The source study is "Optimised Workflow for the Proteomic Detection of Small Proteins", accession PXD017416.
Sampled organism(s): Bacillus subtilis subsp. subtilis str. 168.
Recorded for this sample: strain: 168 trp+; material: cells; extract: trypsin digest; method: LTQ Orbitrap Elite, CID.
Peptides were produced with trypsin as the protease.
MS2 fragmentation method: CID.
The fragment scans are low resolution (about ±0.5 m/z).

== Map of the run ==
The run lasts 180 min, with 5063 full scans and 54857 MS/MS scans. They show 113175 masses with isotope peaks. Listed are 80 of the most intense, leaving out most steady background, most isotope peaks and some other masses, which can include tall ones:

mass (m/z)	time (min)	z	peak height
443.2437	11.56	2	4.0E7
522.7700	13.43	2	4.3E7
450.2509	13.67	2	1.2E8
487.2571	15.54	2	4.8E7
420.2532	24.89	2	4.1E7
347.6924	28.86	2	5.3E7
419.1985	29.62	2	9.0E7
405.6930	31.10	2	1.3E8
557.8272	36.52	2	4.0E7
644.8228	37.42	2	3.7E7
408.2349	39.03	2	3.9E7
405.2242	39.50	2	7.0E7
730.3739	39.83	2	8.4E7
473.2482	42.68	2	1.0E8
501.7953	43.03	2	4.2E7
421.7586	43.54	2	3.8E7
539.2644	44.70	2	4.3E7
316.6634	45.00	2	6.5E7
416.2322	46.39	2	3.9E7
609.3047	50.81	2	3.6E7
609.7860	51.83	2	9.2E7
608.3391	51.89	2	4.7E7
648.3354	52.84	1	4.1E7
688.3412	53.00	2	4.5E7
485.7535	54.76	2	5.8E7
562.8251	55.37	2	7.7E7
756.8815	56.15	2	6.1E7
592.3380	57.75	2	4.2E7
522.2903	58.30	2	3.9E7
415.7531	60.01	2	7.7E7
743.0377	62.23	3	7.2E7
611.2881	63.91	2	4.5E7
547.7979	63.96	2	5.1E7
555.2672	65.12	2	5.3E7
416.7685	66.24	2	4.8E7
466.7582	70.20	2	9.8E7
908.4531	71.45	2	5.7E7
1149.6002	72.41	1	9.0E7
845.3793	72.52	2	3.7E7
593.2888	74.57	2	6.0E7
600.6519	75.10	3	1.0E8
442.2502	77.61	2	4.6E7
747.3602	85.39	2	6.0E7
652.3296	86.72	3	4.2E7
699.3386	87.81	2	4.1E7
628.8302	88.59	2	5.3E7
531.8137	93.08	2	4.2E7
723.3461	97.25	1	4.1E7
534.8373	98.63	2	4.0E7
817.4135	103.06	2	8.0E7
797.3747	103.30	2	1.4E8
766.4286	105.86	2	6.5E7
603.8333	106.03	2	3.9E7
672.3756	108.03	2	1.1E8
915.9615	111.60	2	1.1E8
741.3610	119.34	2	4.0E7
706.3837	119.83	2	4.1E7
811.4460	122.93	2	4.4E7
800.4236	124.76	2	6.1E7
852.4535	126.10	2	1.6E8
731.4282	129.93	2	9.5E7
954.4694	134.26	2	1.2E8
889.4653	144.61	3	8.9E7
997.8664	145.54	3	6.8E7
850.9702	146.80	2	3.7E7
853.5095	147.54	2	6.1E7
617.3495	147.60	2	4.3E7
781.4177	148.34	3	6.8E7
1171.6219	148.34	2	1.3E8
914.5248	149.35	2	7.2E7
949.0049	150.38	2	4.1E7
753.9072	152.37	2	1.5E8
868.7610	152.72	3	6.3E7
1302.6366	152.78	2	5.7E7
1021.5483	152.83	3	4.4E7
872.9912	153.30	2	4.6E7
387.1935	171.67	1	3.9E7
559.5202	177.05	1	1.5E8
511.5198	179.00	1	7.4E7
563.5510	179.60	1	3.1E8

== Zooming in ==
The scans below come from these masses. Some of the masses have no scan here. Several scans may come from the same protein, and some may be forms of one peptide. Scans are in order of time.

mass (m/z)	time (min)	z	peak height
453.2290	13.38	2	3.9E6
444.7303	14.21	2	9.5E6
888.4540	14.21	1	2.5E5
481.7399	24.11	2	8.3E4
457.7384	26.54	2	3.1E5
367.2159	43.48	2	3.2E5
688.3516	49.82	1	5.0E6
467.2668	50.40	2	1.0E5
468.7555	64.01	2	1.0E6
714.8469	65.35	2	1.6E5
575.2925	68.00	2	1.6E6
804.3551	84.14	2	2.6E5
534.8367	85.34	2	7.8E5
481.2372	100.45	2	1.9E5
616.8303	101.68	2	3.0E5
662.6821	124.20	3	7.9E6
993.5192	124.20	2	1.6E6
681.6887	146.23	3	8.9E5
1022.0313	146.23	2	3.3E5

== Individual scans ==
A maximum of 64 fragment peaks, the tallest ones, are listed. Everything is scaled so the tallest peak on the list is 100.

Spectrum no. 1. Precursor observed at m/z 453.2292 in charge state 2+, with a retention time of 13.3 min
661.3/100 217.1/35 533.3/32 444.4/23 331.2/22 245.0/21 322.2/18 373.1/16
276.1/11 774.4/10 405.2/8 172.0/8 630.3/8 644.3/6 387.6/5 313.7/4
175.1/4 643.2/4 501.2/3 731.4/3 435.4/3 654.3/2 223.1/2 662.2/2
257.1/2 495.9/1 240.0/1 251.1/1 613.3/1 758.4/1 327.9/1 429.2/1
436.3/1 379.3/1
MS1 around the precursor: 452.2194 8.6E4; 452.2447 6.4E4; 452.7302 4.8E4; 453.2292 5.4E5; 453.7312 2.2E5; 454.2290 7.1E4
Fragment matches: 175.1 y1, 217.1 a2, 245.0 b2, 276.1 y2, 322.2 y5-H2O++, 331.2 y5++, 373.1 b3, 387.6 y6++, 405.2 y3, 444.4 parent-H2O++, 501.2 b4, 533.3 y4, 613.3 b5-NH3, 630.3 b5, 643.2 y5-H2O, 644.3 y5-NH3, 661.3 y5, 662.2 y5 isotope, 731.4 b6, 774.4 y6
Leading candidate: MIQQETR - 99%

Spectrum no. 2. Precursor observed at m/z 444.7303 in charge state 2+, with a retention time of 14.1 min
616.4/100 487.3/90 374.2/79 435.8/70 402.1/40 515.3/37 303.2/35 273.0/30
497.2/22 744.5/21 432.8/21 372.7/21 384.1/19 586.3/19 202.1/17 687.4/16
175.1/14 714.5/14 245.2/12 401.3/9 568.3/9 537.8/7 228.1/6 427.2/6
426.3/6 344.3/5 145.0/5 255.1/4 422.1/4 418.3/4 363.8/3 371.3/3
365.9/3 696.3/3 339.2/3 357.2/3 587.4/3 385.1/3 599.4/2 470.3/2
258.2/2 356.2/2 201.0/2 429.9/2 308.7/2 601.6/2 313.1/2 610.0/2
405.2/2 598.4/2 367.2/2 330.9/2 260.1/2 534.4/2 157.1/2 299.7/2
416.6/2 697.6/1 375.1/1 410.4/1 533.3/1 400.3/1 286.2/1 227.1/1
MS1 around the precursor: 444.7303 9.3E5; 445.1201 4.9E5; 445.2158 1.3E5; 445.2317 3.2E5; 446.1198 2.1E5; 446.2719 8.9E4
Fragment matches: 145.0 b2, 175.1 y1, 202.1 b3, 245.2 a4, 255.1 b4-H2O, 273.0 b4, 303.2 y2, 344.3 y6++, 356.2 y3-H2O, 357.2 y3-NH3, 372.7 y7++, 374.2 y3, 375.1 y3 isotope, 384.1 b5-H2O, 385.1 b5-H2O isotope, 401.3 y8++, 402.1 b5, 435.8 parent-H2O++, 470.3 y4-NH3, 487.3 y4, 497.2 b6-H2O, 515.3 b6, 568.3 b7-H2O, 586.3 b7, 587.4 b7 isotope, 599.4 y5-NH3, 616.4 y5, 687.4 y6, 696.3 b8-H2O, 714.5 b8, 744.5 y7
Leading candidate: SGGAELAQR - 99%

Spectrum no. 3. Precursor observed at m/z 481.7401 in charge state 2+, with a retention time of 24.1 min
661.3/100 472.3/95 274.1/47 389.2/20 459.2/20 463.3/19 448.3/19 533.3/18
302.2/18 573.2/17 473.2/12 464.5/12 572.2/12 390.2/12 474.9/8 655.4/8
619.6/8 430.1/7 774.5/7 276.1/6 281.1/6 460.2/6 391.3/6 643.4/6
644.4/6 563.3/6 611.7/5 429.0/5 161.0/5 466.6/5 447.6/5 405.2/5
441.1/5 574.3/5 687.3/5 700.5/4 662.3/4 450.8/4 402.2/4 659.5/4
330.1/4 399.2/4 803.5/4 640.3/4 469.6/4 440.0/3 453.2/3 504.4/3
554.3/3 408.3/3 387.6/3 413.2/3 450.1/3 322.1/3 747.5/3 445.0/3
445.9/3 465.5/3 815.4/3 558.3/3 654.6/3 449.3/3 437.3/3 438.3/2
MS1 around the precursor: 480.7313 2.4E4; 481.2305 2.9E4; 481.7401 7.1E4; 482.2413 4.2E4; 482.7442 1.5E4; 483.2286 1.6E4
Relative to scan 1, the neutral mass is about 57.02 Da heavier. Recurring here: that scan's y2, y3, y4, y5 and y6. Moved by the same mass: that scan's b2 to 302.2, b3 to 430.1, b4 to 558.3, b5 to 687.3.
Fragment matches: 161.0 a1, 274.1 a2, 276.1 y2, 302.2 b2, 402.2 a3, 405.2 y3, 413.2 b3-NH3, 430.1 b3, 472.3 parent-H2O++, 533.3 y4, 558.3 b4, 643.4 y5-H2O, 661.3 y5, 662.3 y5 isotope, 687.3 b5, 774.5 y6
Leading candidate: (cam)-MIQQETR - 75%; M(cam)IQQETR - 10%
The doubt is over which residue is modified.

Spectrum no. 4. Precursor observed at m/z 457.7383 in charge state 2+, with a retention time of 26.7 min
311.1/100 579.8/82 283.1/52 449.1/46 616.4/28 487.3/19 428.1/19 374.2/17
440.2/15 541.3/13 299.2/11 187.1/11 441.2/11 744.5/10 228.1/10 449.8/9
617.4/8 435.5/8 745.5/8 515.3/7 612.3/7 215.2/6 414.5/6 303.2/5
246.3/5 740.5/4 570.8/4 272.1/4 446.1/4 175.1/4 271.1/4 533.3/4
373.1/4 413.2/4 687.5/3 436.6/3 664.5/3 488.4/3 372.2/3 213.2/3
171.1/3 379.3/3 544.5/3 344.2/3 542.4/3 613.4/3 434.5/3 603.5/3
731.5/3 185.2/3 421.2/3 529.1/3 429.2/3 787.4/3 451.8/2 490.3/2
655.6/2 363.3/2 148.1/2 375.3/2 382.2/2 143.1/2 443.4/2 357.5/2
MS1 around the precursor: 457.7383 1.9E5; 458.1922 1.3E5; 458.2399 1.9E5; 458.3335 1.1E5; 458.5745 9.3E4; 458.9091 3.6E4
Compared with scan 2, the neutral mass is about 26.02 Da heavier. The peaks in common include that scan's y1, y2, y3, y4, y5 and y7. Shifted by that mass: that scan's b2 to 171.1, b3 to 228.1, b4 to 299.2, b5 to 428.1, b6 to 541.3.
Fragment matches: 143.1 a2, 171.1 b2, 175.1 y1, 228.1 b3, 299.2 b4, 303.2 y2, 374.2 y3, 375.3 y3 isotope, 428.1 b5, 429.2 b5 isotope, 449.1 parent-H2O++, 487.3 y4, 488.4 y4 isotope, 541.3 b6, 542.4 b6 isotope, 612.3 b7, 613.4 b7 isotope, 616.4 y5, 617.4 y5 isotope, 740.5 b8, 744.5 y7
Leading candidate: (+26)-SGGAELAQR - 85%; anything else - 15%

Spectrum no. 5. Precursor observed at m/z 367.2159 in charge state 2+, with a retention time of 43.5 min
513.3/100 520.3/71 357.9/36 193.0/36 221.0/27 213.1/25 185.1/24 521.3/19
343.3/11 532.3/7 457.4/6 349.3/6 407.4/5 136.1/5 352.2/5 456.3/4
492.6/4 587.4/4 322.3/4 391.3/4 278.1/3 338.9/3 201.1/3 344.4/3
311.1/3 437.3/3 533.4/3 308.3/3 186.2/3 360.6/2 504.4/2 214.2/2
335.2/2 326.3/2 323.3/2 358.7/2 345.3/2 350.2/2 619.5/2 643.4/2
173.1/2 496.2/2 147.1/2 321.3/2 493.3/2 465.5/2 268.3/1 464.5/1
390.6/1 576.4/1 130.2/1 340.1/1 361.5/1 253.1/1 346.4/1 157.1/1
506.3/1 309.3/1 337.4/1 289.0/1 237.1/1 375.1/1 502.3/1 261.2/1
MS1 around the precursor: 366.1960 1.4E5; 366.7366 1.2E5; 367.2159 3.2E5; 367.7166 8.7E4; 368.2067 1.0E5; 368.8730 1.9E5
Fragment matches: 136.1 Y immonium, 193.0 a2, 221.0 b2, 278.1 b3, 343.3 y3, 357.9 parent-H2O++, 391.3 b4, 456.3 y4, 513.3 y5, 587.4 b6
Leading candidate: GYGLPVK - 95%

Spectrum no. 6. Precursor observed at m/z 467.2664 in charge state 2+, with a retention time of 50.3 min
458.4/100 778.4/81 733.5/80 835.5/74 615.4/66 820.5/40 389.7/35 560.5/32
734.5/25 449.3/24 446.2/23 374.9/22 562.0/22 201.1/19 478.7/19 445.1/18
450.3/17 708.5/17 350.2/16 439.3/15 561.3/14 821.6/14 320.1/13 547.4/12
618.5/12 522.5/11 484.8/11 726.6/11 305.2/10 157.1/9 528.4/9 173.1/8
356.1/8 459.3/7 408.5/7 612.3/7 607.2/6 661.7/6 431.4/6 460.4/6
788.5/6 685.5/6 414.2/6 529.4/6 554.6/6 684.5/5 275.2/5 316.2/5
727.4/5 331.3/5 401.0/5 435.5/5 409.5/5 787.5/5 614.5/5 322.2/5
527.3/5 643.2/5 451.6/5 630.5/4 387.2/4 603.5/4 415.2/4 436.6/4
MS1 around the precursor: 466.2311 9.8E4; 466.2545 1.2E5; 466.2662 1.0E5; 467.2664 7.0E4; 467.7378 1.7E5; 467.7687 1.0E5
Fragment matches: 173.1 a2, 201.1 b2, 316.2 b3, 387.2 b4, 458.4 parent-H2O++, 547.4 y5, 618.5 y6, 733.5 y7, 734.5 y7 isotope, 787.5 b8, 820.5 y8, 821.6 y8 isotope
Leading candidate: ISDASSLIK - 95%

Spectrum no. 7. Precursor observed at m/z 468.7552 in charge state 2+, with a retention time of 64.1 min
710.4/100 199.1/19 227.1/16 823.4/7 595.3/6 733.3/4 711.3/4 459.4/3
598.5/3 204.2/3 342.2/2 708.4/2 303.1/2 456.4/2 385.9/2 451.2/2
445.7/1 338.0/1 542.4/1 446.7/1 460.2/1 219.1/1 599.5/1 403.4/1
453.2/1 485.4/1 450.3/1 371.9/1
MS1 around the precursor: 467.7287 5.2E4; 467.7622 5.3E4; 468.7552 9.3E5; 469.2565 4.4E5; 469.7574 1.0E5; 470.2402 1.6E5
Fragment matches: 199.1 a2, 204.2 y2, 227.1 b2, 303.1 y3, 342.2 b3, 453.2 b4-H2O, 595.3 y5, 710.4 y6, 711.3 y6 isotope, 733.3 b6, 823.4 y7
Leading candidate: LLDEYVGK - 95%

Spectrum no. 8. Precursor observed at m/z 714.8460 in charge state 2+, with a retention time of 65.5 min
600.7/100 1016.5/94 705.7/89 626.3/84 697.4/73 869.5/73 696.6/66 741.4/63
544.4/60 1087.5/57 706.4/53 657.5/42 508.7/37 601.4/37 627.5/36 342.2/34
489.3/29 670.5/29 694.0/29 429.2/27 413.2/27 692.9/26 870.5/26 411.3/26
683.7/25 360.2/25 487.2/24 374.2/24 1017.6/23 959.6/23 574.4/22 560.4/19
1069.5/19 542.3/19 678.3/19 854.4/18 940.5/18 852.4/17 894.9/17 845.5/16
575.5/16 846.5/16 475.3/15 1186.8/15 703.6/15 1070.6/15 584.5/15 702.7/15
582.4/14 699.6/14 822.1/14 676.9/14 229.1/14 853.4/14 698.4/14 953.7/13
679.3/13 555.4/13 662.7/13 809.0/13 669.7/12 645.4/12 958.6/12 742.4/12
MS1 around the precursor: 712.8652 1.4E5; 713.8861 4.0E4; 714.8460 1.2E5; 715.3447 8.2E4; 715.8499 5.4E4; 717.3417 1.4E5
Fragment matches: 229.1 b2, 342.2 b3, 360.2 y3, 413.2 b4, 489.3 y4, 508.7 y8++, 542.3 b5-H2O, 544.4 y9++, 560.4 b5, 600.7 y10++, 626.3 y5, 627.5 y5 isotope, 657.5 y11++, 705.7 parent-H2O++, 741.4 y6, 742.4 y6 isotope, 869.5 y7, 870.5 y7 isotope, 940.5 b8, 1016.5 y8, 1017.6 y8 isotope, 1069.5 b9, 1070.6 b9 isotope, 1087.5 y9
Leading candidate: DILAFQDHEGQR - 99%

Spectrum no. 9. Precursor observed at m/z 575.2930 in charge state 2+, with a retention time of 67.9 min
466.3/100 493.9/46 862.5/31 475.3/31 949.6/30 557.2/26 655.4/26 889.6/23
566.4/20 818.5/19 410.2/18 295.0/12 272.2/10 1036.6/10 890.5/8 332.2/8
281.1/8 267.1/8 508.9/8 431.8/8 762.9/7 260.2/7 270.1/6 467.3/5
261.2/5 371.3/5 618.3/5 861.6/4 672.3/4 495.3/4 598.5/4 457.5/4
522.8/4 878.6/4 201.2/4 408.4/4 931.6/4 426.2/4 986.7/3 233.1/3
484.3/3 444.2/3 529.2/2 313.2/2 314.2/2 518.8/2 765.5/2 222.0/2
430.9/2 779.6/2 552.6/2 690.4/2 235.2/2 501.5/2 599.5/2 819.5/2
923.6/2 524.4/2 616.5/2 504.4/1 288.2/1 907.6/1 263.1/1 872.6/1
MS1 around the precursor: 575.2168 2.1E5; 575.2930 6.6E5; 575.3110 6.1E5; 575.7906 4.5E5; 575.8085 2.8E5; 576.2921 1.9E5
Fragment matches: 201.2 b2, 270.1 b3-H2O, 431.8 y7++, 466.3 y8-H2O++, 475.3 y8++, 518.8 y9++, 566.4 parent-H2O++, 765.5 y6, 862.5 y7, 890.5 b8, 931.6 y8-H2O, 949.6 y8, 1036.6 y9
Leading candidate: ISSPFNEDLK - 95%

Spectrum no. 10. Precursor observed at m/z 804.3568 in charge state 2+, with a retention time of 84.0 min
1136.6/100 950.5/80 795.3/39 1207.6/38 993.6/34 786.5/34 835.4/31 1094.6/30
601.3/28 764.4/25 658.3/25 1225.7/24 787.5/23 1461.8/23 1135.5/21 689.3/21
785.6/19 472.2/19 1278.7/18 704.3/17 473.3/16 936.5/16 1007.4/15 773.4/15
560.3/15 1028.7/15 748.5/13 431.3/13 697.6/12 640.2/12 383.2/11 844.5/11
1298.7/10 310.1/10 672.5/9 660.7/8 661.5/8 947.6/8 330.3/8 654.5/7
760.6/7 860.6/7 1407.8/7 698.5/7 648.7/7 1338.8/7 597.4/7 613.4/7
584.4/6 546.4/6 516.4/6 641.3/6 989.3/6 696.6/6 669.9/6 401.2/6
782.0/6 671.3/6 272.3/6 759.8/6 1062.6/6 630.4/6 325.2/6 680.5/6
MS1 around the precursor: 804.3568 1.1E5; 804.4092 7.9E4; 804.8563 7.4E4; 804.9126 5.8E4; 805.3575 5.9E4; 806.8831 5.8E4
Fragment matches: 310.1 y2, 330.3 b3, 383.2 b4-H2O, 401.2 b4, 472.2 b5, 473.3 y3, 584.4 y4-NH3, 601.3 y4, 630.4 a6, 640.2 y10++ or b6-H2O, 658.3 b6, 704.3 y11++, 759.8 y12-H2O++, 764.4 y5, 773.4 b7, 795.3 parent-H2O++, 835.4 y6, 844.5 b8, 950.5 y7, 989.3 b9-H2O, 1007.4 b9, 1135.5 b10, 1136.6 y8, 1207.6 y9, 1278.7 y10, 1298.7 b11, 1407.8 y11, 1461.8 b12
Leading candidate: AEEAAWDAYQYYK - 99%

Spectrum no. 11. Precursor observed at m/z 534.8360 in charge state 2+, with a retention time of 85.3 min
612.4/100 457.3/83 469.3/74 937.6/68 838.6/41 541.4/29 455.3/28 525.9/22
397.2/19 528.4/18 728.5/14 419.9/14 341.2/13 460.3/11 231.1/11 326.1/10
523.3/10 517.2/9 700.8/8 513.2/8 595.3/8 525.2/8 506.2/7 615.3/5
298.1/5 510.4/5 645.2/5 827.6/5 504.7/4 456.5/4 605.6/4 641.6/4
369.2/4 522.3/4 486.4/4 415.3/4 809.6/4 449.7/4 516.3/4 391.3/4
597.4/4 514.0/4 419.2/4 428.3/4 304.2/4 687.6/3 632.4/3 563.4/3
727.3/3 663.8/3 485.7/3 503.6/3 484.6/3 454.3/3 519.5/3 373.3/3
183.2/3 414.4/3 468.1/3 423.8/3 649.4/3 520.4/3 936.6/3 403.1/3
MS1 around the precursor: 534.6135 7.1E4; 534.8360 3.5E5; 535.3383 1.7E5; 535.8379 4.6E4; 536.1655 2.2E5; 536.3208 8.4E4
Fragment matches: 231.1 y2, 341.2 b3, 419.9 b8++, 428.3 b4, 457.3 y4, 469.3 b9++, 523.3 b5-H2O, 525.9 parent-H2O++, 528.4 y5, 541.4 b5, 595.3 b6-NH3, 612.4 b6, 728.5 y7, 809.6 y8-H2O, 827.6 y8, 838.6 b8, 937.6 b9
Leading candidate: KIVSLAPEVI - 99%

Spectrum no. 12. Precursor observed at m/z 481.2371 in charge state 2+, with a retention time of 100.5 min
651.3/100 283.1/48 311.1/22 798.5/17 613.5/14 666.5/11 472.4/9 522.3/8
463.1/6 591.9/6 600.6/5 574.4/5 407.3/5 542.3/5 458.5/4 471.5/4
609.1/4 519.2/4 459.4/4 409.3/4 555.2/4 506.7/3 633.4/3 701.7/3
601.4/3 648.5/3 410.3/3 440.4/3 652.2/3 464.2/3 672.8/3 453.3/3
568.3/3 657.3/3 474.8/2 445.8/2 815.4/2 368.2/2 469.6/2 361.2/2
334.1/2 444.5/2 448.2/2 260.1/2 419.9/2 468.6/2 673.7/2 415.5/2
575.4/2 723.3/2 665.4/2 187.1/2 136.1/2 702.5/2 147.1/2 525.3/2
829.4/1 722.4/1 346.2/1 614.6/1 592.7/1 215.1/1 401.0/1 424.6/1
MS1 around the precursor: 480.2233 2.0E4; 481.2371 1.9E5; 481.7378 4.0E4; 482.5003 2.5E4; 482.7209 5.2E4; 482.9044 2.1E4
Fragment matches: 147.1 y1, 260.1 y2, 283.1 a2, 311.1 b2, 407.3 y3, 472.4 parent-H2O++, 522.3 y4, 555.2 b4, 633.4 y5-H2O, 651.3 y5, 652.2 y5 isotope, 798.5 y6, 815.4 b6
Leading candidate: YFEDFLK - 99%

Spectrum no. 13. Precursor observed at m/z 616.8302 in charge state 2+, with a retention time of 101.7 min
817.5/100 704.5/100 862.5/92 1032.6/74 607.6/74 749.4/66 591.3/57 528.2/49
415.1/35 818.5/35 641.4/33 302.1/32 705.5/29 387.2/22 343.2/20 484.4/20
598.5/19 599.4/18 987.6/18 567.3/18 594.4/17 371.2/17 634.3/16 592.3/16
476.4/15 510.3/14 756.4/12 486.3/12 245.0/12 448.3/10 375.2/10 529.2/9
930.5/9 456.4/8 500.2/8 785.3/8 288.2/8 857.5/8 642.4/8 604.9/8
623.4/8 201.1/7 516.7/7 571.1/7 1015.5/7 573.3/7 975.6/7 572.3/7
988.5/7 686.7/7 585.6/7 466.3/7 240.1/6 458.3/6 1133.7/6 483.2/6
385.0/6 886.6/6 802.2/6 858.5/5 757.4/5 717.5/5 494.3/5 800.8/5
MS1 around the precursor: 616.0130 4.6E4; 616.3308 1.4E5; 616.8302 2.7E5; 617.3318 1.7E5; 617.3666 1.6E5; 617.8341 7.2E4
Fragment matches: 240.1 b3-H2O, 343.2 a4, 371.2 b4, 375.2 y6++, 448.3 y4, 456.4 a5, 466.3 b5-H2O, 484.4 b5, 516.7 y9++, 567.3 y10++, 599.4 b6, 607.6 parent-H2O++, 634.3 y5, 749.4 y6, 785.3 b7, 862.5 y7, 886.6 b8, 975.6 y8, 1032.6 y9, 1133.7 y10
Leading candidate: VTGLLDWTEAK - 99%

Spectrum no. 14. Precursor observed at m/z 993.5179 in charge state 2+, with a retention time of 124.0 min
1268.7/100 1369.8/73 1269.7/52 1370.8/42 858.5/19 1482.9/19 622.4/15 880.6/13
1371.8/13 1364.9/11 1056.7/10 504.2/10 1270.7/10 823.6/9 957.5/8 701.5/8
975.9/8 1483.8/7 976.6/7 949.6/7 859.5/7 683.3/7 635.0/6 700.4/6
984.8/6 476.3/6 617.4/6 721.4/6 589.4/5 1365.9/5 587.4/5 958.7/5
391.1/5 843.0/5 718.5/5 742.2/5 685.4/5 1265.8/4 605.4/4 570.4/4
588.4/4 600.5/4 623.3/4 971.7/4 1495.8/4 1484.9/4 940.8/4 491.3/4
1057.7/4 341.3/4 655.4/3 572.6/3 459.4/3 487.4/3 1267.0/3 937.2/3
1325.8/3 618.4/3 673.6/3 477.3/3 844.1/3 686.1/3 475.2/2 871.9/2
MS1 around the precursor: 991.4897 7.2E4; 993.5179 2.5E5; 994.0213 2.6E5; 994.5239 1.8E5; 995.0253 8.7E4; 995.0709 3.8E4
Fragment matches: 341.3 b3, 476.3 a4, 487.4 b4-NH3, 491.3 y4, 504.2 b4, 589.4 a5, 600.5 b5-NH3, 605.4 y5-NH3, 617.4 b5, 618.4 b5 isotope, 622.4 y5, 623.3 y5 isotope, 635.0 y11++, 685.4 y12++, 700.4 b6-H2O, 701.5 b6-NH3, 718.5 b6, 721.4 y6, 823.6 y14++, 858.5 y7, 859.5 y7 isotope, 880.6 y15++, 937.2 y16++, 957.5 y8, 958.7 y8 isotope, 984.8 parent-H2O++, 1056.7 y9, 1057.7 y9 isotope, 1265.8 b11, 1267.0 b11 isotope, 1268.7 y11, 1269.7 y11 isotope, 1364.9 b12, 1365.9 b12 isotope, 1369.8 y12, 1370.8 y12 isotope, 1482.9 y13, 1483.8 y13 isotope, 1495.8 b13
Leading candidate: LLNYITPDVVHVMMQGR - 99%

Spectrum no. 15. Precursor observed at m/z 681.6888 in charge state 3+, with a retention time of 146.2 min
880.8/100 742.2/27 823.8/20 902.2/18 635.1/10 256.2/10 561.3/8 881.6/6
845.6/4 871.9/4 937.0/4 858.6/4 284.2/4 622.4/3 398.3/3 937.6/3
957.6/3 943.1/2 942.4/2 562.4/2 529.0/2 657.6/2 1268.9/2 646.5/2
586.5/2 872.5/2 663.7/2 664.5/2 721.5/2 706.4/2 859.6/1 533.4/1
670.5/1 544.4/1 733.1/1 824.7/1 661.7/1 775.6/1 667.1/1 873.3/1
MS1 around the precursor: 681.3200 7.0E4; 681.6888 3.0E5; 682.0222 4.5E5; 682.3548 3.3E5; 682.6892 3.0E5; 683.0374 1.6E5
Against scan 14, the neutral mass is about 57.02 Da heavier. The peaks in common include that scan's y5, y7, y8, y11++, y14++, y15++ and y16++. Shifted by that mass: scan 14's b3 to 398.3, b4 to 561.3.
Fragment matches: 256.2 a2, 284.2 b2, 398.3 b3, 561.3 b4, 562.4 b4 isotope, 622.4 y5, 635.1 y11++, 742.2 y13++, 823.8 y14++, 858.6 y7, 859.6 y7 isotope, 880.8 y15++, 937.0 y16++, 957.6 y8
Leading candidate: (cam)-LLNYITPDVVHVMMQGR - 85%; anything else - 15%

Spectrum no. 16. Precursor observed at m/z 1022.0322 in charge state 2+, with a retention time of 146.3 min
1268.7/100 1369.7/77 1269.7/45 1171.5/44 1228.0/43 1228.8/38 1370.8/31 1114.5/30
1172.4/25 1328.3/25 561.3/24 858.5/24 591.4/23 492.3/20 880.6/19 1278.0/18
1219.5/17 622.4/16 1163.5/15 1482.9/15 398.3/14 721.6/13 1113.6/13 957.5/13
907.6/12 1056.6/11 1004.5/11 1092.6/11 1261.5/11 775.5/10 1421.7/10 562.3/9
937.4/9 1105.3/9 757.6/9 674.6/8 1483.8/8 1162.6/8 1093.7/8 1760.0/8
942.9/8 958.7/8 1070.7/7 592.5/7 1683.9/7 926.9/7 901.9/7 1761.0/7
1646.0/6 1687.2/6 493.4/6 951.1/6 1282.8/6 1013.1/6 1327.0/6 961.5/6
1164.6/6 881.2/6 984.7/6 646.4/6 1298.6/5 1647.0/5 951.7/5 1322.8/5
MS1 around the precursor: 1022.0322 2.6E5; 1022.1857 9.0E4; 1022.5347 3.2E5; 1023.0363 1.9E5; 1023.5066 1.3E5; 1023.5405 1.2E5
The same neutral mass as scan 15, in a different charge state and at about the same time. The peaks in common include scan 15's b3, b4, y5, y7, y8 and y15++.
Fragment matches: 398.3 b3, 561.3 b4, 562.3 b4 isotope, 622.4 y5, 646.4 a5, 674.6 b5, 721.6 y6, 757.6 b6-H2O, 775.5 b6, 858.5 y7, 880.6 y15++, 957.5 y8, 958.7 y8 isotope, 1013.1 parent-H2O++, 1056.6 y9, 1171.5 y10, 1172.4 y10 isotope, 1268.7 y11, 1269.7 y11 isotope, 1322.8 b11, 1369.7 y12, 1370.8 y12 isotope, 1421.7 b12, 1482.9 y13, 1483.8 y13 isotope, 1646.0 y14, 1647.0 y14 isotope, 1683.9 b14, 1760.0 y15, 1761.0 y15 isotope
Leading candidate: (cam)-LLNYITPDVVHVMMQGR - 90%

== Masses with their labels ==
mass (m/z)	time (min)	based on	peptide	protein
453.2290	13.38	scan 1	MIQQETR	rplN
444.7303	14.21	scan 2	SGGAELAQR	sufC
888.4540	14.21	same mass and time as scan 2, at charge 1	SGGAELAQR	sufC
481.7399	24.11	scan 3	(cam)-MIQQETR (site uncertain)	rplN
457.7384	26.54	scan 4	(+26)-SGGAELAQR	sufC
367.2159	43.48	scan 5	GYGLPVK	mhqA
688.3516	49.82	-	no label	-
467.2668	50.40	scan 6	ISDASSLIK	yetN
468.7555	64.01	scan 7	LLDEYVGK	yonS
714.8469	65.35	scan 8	DILAFQDHEGQR	mhqA
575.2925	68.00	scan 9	ISSPFNEDLK	yonS
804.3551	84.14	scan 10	AEEAAWDAYQYYK	cutI
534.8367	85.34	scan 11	KIVSLAPEVI	rplN
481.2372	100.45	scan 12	YFEDFLK	yetN
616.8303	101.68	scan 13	VTGLLDWTEAK	ycbJ
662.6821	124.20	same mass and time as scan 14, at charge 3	LLNYITPDVVHVMMQGR	sufC
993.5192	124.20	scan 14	LLNYITPDVVHVMMQGR	sufC
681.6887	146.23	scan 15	(cam)-LLNYITPDVVHVMMQGR	sufC
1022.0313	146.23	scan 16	(cam)-LLNYITPDVVHVMMQGR	sufC

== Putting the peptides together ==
- Scans 1, 3 and 11: 2 peptides of Large ribosomal subunit protein uL14 (rplN, P12875). These scans cover residues 1-7 and 113-122 of its 122 residues.
- Scans 2, 4, 14, 15 and 16: 2 peptides of Vegetative protein 296 (sufC, P80866). These scans cover residues 209-225 and 229-237 of its 261 residues.
- Scans 5 and 8: 2 peptides of Putative ring-cleaving dioxygenase MhqA (mhqA, O34689). These scans cover residues 114-125 and 136-142 of its 316 residues.
- Scans 6 and 12: 2 peptides of Uncharacterized protein YetN (yetN, O06490). These scans cover residues 155-163 and 203-209 of its 356 residues.
- Scans 7 and 9: 2 peptides of SPbeta prophage-derived uncharacterized lipoprotein YonS (yonS, O31942). These scans cover residues 146-153 and 180-189 of its 203 residues.